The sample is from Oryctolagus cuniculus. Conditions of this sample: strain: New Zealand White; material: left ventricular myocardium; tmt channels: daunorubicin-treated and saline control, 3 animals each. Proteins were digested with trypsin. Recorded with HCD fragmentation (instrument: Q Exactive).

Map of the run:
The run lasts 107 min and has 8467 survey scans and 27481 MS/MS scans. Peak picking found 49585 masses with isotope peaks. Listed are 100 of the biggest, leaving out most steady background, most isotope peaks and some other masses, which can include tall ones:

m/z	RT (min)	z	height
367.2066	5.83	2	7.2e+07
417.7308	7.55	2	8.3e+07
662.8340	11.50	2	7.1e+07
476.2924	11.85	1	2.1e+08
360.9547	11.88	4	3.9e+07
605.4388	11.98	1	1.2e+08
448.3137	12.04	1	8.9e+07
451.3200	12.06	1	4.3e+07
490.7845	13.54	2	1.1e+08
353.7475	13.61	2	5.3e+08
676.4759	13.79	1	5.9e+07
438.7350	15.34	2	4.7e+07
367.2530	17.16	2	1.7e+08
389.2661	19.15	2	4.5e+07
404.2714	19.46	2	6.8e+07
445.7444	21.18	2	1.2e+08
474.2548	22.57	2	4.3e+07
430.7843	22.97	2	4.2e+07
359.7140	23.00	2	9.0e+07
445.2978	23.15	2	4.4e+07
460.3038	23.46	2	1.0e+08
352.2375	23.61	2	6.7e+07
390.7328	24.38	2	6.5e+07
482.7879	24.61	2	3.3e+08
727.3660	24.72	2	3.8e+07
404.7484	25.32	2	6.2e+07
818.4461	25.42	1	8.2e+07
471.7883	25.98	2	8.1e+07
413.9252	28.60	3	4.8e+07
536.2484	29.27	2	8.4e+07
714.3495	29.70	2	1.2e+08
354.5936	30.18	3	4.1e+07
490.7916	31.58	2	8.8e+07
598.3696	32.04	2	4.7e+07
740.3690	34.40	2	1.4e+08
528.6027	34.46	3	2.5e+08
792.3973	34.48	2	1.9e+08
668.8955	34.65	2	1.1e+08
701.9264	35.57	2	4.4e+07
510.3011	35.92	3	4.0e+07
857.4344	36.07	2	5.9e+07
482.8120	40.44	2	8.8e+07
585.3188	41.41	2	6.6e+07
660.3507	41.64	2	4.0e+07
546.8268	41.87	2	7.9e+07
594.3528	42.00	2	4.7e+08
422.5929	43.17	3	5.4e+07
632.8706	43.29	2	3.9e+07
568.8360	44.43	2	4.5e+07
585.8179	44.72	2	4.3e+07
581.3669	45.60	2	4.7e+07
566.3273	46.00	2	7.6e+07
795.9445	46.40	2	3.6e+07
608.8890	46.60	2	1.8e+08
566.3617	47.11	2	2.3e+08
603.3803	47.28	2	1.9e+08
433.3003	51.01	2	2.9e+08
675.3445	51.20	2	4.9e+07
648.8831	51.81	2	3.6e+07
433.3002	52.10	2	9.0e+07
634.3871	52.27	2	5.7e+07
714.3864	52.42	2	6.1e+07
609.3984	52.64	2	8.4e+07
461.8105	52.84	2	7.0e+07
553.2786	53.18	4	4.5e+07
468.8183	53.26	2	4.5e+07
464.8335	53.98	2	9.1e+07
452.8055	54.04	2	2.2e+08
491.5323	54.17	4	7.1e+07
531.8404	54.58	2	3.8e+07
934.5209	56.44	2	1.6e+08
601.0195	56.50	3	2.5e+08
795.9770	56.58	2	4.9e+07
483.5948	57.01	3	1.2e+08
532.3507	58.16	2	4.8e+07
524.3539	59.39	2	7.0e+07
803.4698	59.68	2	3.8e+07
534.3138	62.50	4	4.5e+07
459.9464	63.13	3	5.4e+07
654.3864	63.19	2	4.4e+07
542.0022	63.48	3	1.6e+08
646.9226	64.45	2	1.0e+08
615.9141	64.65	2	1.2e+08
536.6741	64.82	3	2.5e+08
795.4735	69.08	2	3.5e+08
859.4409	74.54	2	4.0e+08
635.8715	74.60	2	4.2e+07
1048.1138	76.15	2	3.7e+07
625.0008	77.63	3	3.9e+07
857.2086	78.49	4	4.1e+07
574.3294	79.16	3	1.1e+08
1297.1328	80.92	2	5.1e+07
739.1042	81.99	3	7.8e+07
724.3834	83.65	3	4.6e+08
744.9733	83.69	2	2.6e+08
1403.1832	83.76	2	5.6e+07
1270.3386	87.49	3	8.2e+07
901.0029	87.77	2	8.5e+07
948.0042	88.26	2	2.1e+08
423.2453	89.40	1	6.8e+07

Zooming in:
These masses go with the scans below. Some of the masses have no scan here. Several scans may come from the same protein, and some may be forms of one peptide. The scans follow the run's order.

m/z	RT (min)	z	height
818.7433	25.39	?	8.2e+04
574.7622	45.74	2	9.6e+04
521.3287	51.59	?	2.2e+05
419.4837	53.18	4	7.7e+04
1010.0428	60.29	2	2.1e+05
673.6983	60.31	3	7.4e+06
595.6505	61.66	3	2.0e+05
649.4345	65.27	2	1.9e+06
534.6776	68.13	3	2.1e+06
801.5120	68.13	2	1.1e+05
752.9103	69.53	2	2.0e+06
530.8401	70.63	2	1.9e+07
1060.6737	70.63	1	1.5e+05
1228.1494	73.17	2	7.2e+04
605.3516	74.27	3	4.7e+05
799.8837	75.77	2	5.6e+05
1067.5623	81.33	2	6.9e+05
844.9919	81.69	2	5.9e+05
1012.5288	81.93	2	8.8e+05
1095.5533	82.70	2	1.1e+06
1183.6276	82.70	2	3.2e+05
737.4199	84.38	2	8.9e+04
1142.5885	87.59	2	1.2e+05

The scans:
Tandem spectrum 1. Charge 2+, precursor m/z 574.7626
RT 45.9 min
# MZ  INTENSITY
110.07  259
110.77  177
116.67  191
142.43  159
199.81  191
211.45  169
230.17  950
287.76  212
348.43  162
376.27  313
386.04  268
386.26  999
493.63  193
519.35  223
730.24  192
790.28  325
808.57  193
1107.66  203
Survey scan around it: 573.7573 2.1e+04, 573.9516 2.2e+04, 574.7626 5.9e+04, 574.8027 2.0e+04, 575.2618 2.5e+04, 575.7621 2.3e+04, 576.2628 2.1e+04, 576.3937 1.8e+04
Candidate: not identified

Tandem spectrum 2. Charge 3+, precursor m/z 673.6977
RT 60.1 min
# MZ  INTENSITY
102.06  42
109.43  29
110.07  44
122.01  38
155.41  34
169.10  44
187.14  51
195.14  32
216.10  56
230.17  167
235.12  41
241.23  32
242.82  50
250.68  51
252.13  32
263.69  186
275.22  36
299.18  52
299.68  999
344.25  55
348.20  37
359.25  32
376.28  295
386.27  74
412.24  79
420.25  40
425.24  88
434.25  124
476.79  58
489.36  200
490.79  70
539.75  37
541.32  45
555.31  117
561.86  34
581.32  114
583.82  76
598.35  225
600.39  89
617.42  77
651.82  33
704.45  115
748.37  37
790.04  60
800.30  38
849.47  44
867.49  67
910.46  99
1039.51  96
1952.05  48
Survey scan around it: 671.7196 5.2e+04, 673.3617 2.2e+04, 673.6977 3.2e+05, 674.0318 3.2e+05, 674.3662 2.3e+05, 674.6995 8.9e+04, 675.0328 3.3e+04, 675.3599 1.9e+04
Candidate: (tmt)-RPDPATIEGC(mmts)SQLK(tmt)
Conf.: high, 99%
Ions assigned: immonium E 102.06; int PA 169.10; int SQ 216.10; whole tag 230.17; b3++ 299.68; b4++ 348.20; y1-NH3 359.25; y1 376.28; b1 386.27; b6-H2O++ 425.24; b6++ 434.25; y2 489.36; b7++ 490.79; b8++ 555.31; b3-NH3 581.32; b9++ 583.82; b3 598.35; y3-NH3 600.39; y3 617.42; y4 704.45; b6-H2O 849.47; b6 867.49; y6 910.46; y7 1039.51

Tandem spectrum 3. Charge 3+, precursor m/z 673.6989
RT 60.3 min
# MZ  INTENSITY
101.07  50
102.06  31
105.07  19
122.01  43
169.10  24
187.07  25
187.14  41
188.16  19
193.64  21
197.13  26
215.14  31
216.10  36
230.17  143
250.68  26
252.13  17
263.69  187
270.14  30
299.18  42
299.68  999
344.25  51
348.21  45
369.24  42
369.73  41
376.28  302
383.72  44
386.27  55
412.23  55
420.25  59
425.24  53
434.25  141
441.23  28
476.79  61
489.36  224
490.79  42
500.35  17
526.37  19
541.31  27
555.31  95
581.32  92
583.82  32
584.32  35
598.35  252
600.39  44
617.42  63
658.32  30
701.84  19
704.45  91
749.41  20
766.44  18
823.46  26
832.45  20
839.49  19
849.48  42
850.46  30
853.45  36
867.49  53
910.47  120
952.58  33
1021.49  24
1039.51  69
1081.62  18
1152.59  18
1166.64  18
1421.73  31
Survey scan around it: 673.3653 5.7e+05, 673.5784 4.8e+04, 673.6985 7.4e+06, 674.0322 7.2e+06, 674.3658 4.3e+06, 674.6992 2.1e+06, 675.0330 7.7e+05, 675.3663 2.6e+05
The same precursor as scan 2 and at about the same time. Recurring here: scan 2's b8++, b9++, y1, y2, y3, y4, y6 and y7.
Candidate: (tmt)-RPDPATIEGC(mmts)SQLK(tmt)
Conf.: high, 99%
Ions assigned: immonium Q 101.07; immonium E 102.06; int PA 169.10; int EG 187.07; int TI-CO 187.14; b1++ 193.64; int TI-H2O 197.13; int TI 215.14; int SQ 216.10; whole tag 230.17; int PAT-H2O 252.13; int PAT 270.14; b3++ 299.68; b4++ 348.21; y1 376.28; b5++ 383.72; b1 386.27; b6-H2O++ 425.24; b6++ 434.25; y2 489.36; b7++ 490.79; b8++ 555.31; b3-NH3 581.32; b9++ 583.82; b9++ isotope 584.32; b3 598.35; y3-NH3 600.39; y3 617.42; b10++ 658.32; b11++ 701.84; y4 704.45; b5-NH3 749.41; b5 766.44; a6 839.49; b6-H2O 849.48; b6-NH3 850.46; y5 853.45; b6 867.49; y6 910.47; y7-H2O 1021.49; y7 1039.51; y8 1152.59; b9 1166.64; y11 1421.73

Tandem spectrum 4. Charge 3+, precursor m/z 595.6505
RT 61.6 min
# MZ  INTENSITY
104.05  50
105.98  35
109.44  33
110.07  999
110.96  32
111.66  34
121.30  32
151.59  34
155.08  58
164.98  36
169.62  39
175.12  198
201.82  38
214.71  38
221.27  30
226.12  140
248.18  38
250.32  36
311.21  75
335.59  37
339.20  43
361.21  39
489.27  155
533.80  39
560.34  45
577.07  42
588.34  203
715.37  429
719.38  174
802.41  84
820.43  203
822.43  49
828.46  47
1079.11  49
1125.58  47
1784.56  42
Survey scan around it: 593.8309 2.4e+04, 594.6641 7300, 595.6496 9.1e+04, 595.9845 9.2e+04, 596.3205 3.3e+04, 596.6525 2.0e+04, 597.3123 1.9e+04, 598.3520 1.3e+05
Candidate: (tmt)-MQVMTHLPGAISDR
Conf.: high, 99%
Ions assigned: immonium M 104.05; immonium H 110.07; int PG 155.08; y1 175.12; int PGA 226.12; int LPGA 339.20; b1 361.21; b2 489.27; a3 560.34; b3 588.34; y7 715.37; b4 719.38; b5-H2O 802.41; b5 820.43; y8 828.46

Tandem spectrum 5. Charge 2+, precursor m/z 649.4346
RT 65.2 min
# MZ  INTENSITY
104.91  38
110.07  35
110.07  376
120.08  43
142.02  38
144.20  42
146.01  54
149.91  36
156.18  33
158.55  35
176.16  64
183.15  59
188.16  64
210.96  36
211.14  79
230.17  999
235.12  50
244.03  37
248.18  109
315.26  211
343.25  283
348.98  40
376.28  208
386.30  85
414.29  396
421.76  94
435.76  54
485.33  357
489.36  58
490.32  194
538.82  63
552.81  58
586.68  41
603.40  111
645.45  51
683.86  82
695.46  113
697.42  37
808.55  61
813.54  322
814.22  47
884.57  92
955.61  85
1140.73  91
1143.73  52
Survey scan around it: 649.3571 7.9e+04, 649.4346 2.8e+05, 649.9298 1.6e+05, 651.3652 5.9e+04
Candidate: (tmt)-IAAPLINK(tmt)
Conf.: high, 99%
Ions assigned: int PL-CO 183.15; int PL 211.14; whole tag 230.17; a1 315.26; b1 343.25; y1 376.28; a2 386.30; b2 414.29; b3 485.33; y2 490.32; y3 603.40; b5 695.46; b6 808.55; y5 813.54; y6 884.57; y7 955.61

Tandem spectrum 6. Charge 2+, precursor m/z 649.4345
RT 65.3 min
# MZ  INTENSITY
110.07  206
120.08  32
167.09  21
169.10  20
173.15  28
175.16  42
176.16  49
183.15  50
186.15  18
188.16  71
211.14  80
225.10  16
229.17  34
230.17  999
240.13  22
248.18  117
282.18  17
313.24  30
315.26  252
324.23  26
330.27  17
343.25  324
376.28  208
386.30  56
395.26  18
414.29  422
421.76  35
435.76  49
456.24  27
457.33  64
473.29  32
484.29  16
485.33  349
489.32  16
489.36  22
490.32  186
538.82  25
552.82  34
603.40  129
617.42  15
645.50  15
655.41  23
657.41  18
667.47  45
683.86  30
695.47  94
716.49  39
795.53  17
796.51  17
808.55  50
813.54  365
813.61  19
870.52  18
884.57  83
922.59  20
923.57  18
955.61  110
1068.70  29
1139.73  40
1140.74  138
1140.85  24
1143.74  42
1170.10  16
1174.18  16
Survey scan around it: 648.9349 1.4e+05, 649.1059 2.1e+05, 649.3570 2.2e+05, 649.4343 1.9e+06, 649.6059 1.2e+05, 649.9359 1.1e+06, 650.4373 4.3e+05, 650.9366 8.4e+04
The same precursor as scan 5 and at about the same time. Shared peaks include that scan's b5, b6, y1, y2, y3, y5, y6 and y7.
Candidate: (tmt)-IAAPLINK(tmt)
Conf.: high, 99%
Ions assigned: int AP 169.10; int PL-CO 183.15; int PL 211.14; whole tag 230.17; int AAP 240.13; int APL 282.18; a1 315.26; int PLI 324.23; b1 343.25; y1 376.28; a2 386.30; int APLI 395.26; b2 414.29; a3 457.33; y2-NH3 473.29; b3 485.33; y2 490.32; y3 603.40; a5 667.47; b5 695.47; y4 716.49; y5-NH3 796.51; b6 808.55; y5 813.54; y6 884.57; b7 922.59; y7 955.61

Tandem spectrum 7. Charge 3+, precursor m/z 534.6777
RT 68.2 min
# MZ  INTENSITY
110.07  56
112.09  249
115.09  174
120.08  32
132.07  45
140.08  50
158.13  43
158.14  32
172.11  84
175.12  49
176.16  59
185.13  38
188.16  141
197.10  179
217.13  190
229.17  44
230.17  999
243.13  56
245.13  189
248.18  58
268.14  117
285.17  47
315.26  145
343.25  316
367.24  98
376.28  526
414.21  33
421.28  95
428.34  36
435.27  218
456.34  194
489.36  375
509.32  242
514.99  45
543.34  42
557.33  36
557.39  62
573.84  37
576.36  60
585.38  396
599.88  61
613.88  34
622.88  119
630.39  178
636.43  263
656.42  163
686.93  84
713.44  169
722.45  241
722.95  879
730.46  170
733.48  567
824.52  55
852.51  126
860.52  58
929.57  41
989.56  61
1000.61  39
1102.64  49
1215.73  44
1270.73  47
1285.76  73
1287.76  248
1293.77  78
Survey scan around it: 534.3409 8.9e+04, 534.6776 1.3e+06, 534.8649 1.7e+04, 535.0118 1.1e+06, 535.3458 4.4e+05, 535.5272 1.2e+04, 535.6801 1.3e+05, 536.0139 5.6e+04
Candidate: (tmt)-LLEAGRPFIK(tmt)
Conf.: high, 99%
Ions assigned: immonium R-NH3 112.09; immonium F 120.08; int PF-CO 217.13; whole tag 230.17; int LE 243.13; int PF 245.13; int AGR 285.17; a1 315.26; b1 343.25; y4++ 367.24; y1 376.28; int EAGR 414.21; a2 428.34; b6++ 435.27; b2 456.34; y2 489.36; y7++ 509.32; b8++ 557.33; a3 557.39; y8++ 573.84; b3 585.38; b9++ 613.88; y9++ 630.39; y3 636.43; b4 656.42; b5 713.44; y4 733.48; b6-NH3 852.51; y6-NH3 929.57; y7-NH3 1000.61

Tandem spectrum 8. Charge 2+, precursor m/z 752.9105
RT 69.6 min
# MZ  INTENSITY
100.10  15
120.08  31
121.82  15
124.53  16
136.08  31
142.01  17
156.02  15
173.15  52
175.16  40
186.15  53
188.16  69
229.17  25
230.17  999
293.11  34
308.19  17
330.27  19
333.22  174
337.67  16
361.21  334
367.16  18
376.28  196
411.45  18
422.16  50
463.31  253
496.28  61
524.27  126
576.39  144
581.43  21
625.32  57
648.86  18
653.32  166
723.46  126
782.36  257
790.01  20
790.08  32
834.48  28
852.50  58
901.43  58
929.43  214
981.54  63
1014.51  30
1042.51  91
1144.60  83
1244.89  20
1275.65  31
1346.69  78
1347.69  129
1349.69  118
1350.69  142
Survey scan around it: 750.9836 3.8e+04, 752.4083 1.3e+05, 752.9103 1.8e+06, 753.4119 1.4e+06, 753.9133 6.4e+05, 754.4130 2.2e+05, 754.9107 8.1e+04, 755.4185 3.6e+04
Candidate: (tmt)-MYEEFLSK(tmt)
Conf.: high, 99%
Ions assigned: immonium F 120.08; immonium Y 136.08; whole tag 230.17; int YE 293.11; a1 333.22; b1 361.21; y1 376.28; int YEE 422.16; y2 463.31; a2 496.28; b2 524.27; y3 576.39; a3 625.32; b3 653.32; y4 723.46; b4 782.36; y5-H2O 834.48; y5 852.50; a5 901.43; b5 929.43; y6 981.54; a6 1014.51; b6 1042.51; y7 1144.60

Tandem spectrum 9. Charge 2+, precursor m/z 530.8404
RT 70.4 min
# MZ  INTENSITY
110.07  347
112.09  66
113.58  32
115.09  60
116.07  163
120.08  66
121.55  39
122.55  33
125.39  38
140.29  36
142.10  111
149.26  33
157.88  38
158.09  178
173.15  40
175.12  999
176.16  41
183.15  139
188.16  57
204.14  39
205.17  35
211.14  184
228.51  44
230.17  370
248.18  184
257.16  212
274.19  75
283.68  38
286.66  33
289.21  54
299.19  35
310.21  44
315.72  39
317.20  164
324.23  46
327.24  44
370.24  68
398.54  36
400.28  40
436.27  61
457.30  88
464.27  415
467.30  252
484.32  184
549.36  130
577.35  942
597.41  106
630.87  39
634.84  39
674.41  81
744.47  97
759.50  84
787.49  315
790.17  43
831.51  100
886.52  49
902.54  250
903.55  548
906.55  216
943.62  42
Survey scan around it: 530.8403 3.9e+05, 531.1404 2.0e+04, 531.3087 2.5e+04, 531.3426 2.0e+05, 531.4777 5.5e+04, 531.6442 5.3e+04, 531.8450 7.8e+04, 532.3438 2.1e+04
Candidate: (tmt)-SFLPLVR
Conf.: high, 98%
Ions assigned: immonium R-NH3 112.09; immonium F 120.08; y1-NH3 158.09; y1 175.12; int LP-CO 183.15; int LP 211.14; whole tag 230.17; y2-NH3 257.16; y2 274.19; a1 289.21; int PLV 310.21; b1 317.20; int LPL 324.23; y3-NH3 370.24; a2 436.27; b2 464.27; y4-NH3 467.30; y4 484.32; a3 549.36; b3 577.35; y5 597.41; b4 674.41; y6 744.47; a5 759.50; b5 787.49

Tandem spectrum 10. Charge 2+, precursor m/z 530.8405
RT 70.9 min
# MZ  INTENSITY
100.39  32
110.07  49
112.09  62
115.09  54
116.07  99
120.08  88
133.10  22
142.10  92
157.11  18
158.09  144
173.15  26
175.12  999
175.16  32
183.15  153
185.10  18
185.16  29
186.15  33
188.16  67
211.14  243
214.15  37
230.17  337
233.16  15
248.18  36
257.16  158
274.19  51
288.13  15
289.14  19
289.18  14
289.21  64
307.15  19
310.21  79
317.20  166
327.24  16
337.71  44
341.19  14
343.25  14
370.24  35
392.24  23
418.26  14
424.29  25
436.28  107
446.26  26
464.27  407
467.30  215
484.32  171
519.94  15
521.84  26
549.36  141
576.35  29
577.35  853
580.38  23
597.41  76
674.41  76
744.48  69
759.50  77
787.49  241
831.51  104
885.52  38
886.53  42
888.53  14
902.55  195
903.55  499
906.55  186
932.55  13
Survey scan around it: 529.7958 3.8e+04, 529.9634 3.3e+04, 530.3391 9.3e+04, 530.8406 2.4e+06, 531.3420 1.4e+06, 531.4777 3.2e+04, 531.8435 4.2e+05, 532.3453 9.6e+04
Same precursor as scan 9 and at about the same time. Recurring here: that scan's b3, b4, b5, y1, y2, y4, y5 and y6.
Candidate: (tmt)-SFLPLVR
Conf.: high, 98%
Ions assigned: immonium R-NH3 112.09; immonium F 120.08; y1-H2O 157.11; y1-NH3 158.09; y1 175.12; int LP-CO 183.15; int LP 211.14; whole tag 230.17; y2-NH3 257.16; y2 274.19; a1 289.21; int PLV 310.21; b1 317.20; y3-NH3 370.24; a2 436.28; b2-H2O 446.26; b2 464.27; y4-NH3 467.30; y4 484.32; parent-H2O++ 521.84; a3 549.36; b3 577.35; y5-NH3 580.38; y5 597.41; b4 674.41; y6 744.48; a5 759.50; b5 787.49

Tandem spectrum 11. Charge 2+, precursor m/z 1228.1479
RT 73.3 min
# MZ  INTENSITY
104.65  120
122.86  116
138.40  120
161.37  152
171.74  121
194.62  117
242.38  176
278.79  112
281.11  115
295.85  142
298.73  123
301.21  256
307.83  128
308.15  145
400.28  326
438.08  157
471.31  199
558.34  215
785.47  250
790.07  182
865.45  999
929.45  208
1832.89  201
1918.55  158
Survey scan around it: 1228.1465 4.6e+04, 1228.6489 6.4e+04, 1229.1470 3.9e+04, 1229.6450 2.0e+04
Candidate: (tmt)-AVASLNTPFIPADPNVPAM(ox)ER
Conf.: fairly high, 90%
Ions assigned: b1 301.21; b2 400.28; b3 471.31; b4 558.34; b6 785.47; y8-CH4SO 865.45; y8 929.45

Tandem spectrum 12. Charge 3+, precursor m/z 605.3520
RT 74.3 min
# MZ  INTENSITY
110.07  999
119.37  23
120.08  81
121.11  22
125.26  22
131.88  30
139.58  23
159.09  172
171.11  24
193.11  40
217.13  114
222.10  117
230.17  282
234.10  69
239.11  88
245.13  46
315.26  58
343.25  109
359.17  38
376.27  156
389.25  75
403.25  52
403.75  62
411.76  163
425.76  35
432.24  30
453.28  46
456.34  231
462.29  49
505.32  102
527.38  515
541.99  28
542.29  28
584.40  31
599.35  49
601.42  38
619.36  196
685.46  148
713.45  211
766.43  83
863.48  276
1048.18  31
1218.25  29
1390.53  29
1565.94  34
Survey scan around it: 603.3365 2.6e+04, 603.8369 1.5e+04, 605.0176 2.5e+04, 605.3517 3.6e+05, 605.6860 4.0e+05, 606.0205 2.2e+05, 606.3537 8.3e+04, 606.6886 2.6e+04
Candidate: (tmt)-LLAWHTPFNEK(tmt)
Conf.: high, 99%
Ions assigned: immonium H 110.07; immonium F 120.08; immonium W 159.09; int PF-CO 217.13; whole tag 230.17; int HT 239.11; int PF 245.13; a1 315.26; b1 343.25; int PFN 359.17; y1 376.27; b5++ 425.76; y5++ 432.24; b2 456.34; y2 505.32; b3 527.38; y7-H2O++ 542.29; parent-H2O+++ 599.35; y3 619.36; a4 685.46; b4 713.45; y4 766.43; y5 863.48

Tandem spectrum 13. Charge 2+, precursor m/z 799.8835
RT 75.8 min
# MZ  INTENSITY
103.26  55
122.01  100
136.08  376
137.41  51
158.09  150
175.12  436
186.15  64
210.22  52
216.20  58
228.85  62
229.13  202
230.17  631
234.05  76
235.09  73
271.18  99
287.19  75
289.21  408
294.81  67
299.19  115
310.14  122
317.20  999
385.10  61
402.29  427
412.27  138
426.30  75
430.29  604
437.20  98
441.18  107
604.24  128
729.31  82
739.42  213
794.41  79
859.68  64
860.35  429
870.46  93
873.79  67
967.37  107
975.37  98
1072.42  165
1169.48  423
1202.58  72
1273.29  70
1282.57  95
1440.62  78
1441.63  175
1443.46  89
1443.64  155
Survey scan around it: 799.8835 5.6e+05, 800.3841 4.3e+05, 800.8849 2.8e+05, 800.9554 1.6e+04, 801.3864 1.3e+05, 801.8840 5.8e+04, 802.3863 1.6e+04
Candidate: (tmt)-SLPPDMYEC(mmts)LR
Conf.: high, 99%
Ions assigned: immonium Y 136.08; y1-NH3 158.09; y1 175.12; whole tag 230.17; y2-NH3 271.18; a1 289.21; int PPD 310.14; b1 317.20; a2 402.29; b2-H2O 412.27; b2 430.29; y3 437.20; int PPDM 441.18; int PPDMY 604.24; y5 729.31; b5 739.42; y6 860.35; b6 870.46; y7 975.37; y8 1072.42; y9 1169.48; y10 1282.57

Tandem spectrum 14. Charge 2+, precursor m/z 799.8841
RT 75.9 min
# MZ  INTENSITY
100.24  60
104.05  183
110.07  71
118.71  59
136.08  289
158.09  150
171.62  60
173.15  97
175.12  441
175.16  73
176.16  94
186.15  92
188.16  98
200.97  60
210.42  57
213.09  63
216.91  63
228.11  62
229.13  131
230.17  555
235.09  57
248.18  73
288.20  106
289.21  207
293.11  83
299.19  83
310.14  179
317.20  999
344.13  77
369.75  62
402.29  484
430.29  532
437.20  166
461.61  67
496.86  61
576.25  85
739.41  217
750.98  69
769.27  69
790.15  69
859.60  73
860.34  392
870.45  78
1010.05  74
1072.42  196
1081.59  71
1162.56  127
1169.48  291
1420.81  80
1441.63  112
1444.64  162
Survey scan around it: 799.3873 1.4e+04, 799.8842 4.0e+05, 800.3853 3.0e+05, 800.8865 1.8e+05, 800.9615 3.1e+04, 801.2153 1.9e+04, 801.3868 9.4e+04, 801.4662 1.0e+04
The same precursor as scan 13 and at about the same time. Recurring here: scan 13's b2, b5, b6, y1, y3, y6, y8 and y9.
Candidate: (tmt)-SLPPDMYEC(mmts)LR
Conf.: high, 99%
Ions assigned: immonium M 104.05; immonium Y 136.08; y1-NH3 158.09; y1 175.12; int PD 213.09; whole tag 230.17; y2 288.20; a1 289.21; int YE 293.11; int PPD 310.14; b1 317.20; int PDM 344.13; a2 402.29; b2 430.29; y3 437.20; b5 739.41; y6 860.34; b6 870.45; y8 1072.42; b8 1162.56; y9 1169.48

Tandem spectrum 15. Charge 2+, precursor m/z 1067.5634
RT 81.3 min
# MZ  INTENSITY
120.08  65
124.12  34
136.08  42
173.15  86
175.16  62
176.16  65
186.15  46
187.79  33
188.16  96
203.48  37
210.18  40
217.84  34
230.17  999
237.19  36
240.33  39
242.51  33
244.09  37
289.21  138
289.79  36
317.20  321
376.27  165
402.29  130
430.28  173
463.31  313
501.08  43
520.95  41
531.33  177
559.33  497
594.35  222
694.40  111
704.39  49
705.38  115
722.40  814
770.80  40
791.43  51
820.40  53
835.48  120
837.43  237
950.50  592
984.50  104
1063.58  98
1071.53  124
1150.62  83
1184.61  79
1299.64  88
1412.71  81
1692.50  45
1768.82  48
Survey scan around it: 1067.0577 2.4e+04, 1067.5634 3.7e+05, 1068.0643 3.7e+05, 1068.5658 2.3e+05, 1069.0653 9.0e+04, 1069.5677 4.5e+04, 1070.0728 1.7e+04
Candidate: (tmt)-SLEYLDLSFN(deam)QMSK(tmt)
Conf.: fairly high, 90%
Other possibilities: (tmt)-SLEYLDLSFNQ(deam)MSK(tmt) (very low, 10%)
Ions assigned for the leading candidate: immonium F 120.08; immonium Y 136.08; whole tag 230.17; int N(deam)Q 244.09; a1 289.21; b1 317.20; y1 376.27; a2 402.29; b2 430.28; y2 463.31; a3 531.33; b3 559.33; y3 594.35; y4-H2O 704.39; y4-NH3 705.38; y5-NH3 820.40; b5 835.48; y5 837.43; b6 950.50; y6 984.50; b7 1063.58; y7 1071.53; b8 1150.62; y8 1184.61; y9 1299.64; b10 1412.71

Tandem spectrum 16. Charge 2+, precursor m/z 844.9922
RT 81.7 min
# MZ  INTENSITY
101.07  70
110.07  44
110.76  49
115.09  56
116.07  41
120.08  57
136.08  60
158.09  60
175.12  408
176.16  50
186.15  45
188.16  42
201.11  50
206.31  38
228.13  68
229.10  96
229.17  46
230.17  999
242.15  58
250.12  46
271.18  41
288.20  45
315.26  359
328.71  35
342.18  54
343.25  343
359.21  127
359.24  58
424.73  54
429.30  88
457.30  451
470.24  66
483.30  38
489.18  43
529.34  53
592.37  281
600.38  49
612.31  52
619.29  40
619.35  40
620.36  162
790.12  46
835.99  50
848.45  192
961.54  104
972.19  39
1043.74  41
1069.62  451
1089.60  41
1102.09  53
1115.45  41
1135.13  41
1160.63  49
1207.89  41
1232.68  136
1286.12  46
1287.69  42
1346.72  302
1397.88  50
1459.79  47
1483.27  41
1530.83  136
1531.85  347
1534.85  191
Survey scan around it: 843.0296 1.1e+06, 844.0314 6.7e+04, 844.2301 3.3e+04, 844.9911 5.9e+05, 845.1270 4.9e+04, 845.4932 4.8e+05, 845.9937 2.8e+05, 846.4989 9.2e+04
Candidate: (tmt)-INYPMLQAAVALR
Conf.: high, 99%
Ions assigned: immonium Q 101.07; immonium Y 136.08; y1-NH3 158.09; y1 175.12; int PM-CO 201.11; int PM 229.10; whole tag 230.17; int LQ 242.15; y2-NH3 271.18; y2 288.20; a1 315.26; int PML 342.18; b1 343.25; y3 359.24; a2 429.30; b2 457.30; int PMLQ 470.24; y5 529.34; a3 592.37; y6 600.38; int PMLQAA 612.31; b3 620.36; parent-H2O++ 835.99; b5 848.45; b6 961.54; y10 1069.62; b7 1089.60; b8 1160.63; y11 1232.68; y12 1346.72

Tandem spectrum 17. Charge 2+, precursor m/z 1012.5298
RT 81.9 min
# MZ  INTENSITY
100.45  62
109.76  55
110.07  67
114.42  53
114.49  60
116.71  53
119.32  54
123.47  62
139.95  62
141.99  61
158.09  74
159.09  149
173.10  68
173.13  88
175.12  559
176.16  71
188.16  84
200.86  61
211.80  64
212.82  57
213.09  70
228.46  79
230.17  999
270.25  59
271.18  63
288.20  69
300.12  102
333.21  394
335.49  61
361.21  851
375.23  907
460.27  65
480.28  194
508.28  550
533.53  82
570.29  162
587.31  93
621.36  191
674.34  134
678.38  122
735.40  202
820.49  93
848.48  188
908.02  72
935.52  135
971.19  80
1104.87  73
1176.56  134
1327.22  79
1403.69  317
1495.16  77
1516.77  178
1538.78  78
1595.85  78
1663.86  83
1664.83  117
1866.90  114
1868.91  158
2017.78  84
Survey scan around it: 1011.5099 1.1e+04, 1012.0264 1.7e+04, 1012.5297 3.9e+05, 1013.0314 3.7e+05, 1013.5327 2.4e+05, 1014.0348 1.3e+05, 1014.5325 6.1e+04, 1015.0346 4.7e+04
Candidate: (tmt)-MFIGGLSWQTSPDSLR
Conf.: high, 99%
Ions assigned: y1-NH3 158.09; immonium W 159.09; y1 175.12; int PD 213.09; whole tag 230.17; y2-NH3 271.18; y2 288.20; int SPD 300.12; a1 333.21; b1 361.21; y3 375.23; a2 480.28; b2 508.28; y5-NH3 570.29; y5 587.31; b3 621.36; y6 674.34; b4 678.38; b5 735.40; a6 820.49; b6 848.48; b7 935.52; y10 1176.56; y13 1403.69; y14 1516.77; y15 1663.86

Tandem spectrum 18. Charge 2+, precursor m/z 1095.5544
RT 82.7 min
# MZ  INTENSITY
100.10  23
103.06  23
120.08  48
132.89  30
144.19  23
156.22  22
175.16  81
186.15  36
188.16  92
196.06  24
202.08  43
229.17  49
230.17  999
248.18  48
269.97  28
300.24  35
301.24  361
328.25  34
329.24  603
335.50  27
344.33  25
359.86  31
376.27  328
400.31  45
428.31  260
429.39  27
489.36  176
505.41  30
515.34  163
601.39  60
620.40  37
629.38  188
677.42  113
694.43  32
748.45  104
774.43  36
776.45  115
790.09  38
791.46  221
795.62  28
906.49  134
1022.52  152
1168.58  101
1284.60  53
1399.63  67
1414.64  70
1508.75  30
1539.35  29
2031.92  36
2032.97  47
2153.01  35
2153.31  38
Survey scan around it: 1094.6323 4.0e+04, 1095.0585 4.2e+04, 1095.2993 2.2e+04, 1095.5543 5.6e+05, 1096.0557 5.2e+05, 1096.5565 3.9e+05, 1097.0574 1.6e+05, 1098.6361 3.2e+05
Candidate: (tmt)-VVSNFMDFDDNGMLK(tmt)
Conf.: high, 99%
Ions assigned: immonium F 120.08; int SN 202.08; whole tag 230.17; a1 301.24; b1 329.24; y1 376.27; a2 400.31; b2 428.31; y2 489.36; b3 515.34; a4 601.39; y3 620.40; b4 629.38; y4 677.42; a5 748.45; y5-NH3 774.43; b5 776.45; y5 791.46; y6 906.49; b7 1022.52; y8 1168.58; b9 1284.60; b10 1399.63; y10 1414.64

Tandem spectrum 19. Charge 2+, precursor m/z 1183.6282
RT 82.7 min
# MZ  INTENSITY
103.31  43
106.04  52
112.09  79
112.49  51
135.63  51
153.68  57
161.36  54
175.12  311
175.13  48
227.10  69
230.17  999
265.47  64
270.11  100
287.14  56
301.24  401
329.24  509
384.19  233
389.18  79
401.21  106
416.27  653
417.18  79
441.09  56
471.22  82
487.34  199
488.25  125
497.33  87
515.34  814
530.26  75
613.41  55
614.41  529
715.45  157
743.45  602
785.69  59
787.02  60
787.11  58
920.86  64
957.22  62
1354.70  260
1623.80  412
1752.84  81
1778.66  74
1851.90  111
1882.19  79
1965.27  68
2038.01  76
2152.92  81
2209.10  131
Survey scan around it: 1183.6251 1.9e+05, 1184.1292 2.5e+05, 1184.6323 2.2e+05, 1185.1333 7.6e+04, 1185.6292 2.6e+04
Candidate: (tmt)-VSVVEPGN(deam)FIAATSLYSPER
Conf.: fairly high, 85%
Other possibilities: none of these (very low, 15%)
Ions assigned: immonium R-NH3 112.09; y1 175.12; int EP 227.10; whole tag 230.17; int PGN(deam) 270.11; y2-NH3 287.14; a1 301.24; b1 329.24; y3-NH3 384.19; y3 401.21; b2 416.27; int PGN(deam)F 417.18; y4-NH3 471.22; a3 487.34; y4 488.25; b3-H2O 497.33; b3 515.34; int PGN(deam)FI 530.26; b4 614.41; a5 715.45; b5 743.45; y12 1354.70; y15 1623.80; y16 1752.84; y17 1851.90; y19 2038.01

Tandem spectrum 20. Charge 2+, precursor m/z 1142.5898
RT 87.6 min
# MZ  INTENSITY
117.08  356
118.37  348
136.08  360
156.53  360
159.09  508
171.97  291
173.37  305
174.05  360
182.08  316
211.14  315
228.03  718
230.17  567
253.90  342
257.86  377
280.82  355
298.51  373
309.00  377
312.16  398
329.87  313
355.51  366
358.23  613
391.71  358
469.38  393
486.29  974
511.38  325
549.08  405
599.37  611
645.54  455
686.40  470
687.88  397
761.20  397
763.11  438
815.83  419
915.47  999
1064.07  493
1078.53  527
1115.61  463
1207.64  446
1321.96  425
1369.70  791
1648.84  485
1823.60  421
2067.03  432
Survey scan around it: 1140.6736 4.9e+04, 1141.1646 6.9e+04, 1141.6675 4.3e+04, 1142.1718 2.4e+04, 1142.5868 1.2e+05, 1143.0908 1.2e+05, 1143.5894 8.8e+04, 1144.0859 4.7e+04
Candidate: (tmt)-GAAGLSNDYPLAQFFAWAR
Conf.: fairly high, 90%
Ions assigned: immonium Y 136.08; immonium W 159.09; whole tag 230.17; b2 358.23; b4 486.29; b5 599.37; b6 686.40; b8 915.47; b9 1078.53; y11 1369.70

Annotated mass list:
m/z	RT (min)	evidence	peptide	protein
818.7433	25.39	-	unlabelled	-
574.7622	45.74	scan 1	unlabelled	-
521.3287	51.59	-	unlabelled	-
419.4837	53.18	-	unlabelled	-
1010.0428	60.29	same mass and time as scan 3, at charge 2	(tmt)-RPDPATIEGC(mmts)SQLK(tmt)	Inactive ADP-ribosyltransferase ARH2 (G1TTI0)
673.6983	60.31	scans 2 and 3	(tmt)-RPDPATIEGC(mmts)SQLK(tmt)	Inactive ADP-ribosyltransferase ARH2 (G1TTI0)
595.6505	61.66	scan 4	(tmt)-MQVMTHLPGAISDR	BDH1
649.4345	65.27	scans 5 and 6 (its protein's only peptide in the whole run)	(tmt)-IAAPLINK(tmt)	COQ10B (rests on one peptide)
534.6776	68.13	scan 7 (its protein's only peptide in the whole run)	(tmt)-LLEAGRPFIK(tmt)	ACADSB (rests on one peptide)
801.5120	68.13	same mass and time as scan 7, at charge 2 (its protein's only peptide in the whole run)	(tmt)-LLEAGRPFIK(tmt)	ACADSB (rests on one peptide)
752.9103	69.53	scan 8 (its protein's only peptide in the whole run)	(tmt)-MYEEFLSK(tmt)	PRKAR1A (rests on one peptide)
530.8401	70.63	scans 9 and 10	(tmt)-SFLPLVR	BDH1
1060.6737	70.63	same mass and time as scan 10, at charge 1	(tmt)-SFLPLVR	BDH1
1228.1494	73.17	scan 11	(tmt)-AVASLNTPFIPADPNVPAM(ox)ER	ADAM2
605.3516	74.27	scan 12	(tmt)-LLAWHTPFNEK(tmt)	Inactive ADP-ribosyltransferase ARH2 (G1TTI0)
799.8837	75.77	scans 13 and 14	(tmt)-SLPPDMYEC(mmts)LR	LUM
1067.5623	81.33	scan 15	(tmt)-SLEYLDLSFN(deam)QMSK(tmt) (site uncertain)	LUM
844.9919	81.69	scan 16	(tmt)-INYPMLQAAVALR	ADAM2
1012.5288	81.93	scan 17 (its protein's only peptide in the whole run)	(tmt)-MFIGGLSWQTSPDSLR	MSI2 (rests on one peptide)
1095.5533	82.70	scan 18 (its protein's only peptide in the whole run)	(tmt)-VVSNFMDFDDNGMLK(tmt)	5'-nucleotidase (A1BN59) (rests on one peptide)
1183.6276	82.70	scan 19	(tmt)-VSVVEPGN(deam)FIAATSLYSPER	BDH1
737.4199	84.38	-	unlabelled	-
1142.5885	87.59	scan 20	(tmt)-GAAGLSNDYPLAQFFAWAR	ACAD10

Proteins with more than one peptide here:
- Scans 2, 3 and 12: 2 peptides of Inactive ADP-ribosyltransferase ARH2 (G1TTI0). These scans cover residues 97-110 and 115-125 of its 353 residues.
- Scans 4, 9, 10 and 19: 3 peptides of D-beta-hydroxybutyrate dehydrogenase, mitochondrial (BDH1, G1SZ23). These scans cover residues 178-184, 231-250 and 324-337 of its 341 residues.
- Scans 11 and 16: 2 peptides of Bifunctional epoxide hydrolase 2 (ADAM2, G1SQM2). These scans cover residues 101-113 and 354-374 of its 611 residues.
- Scans 13, 14 and 15: 2 peptides of Lumican (LUM, G1SP97). These scans cover residues 185-198 and 320-330 of its 338 residues.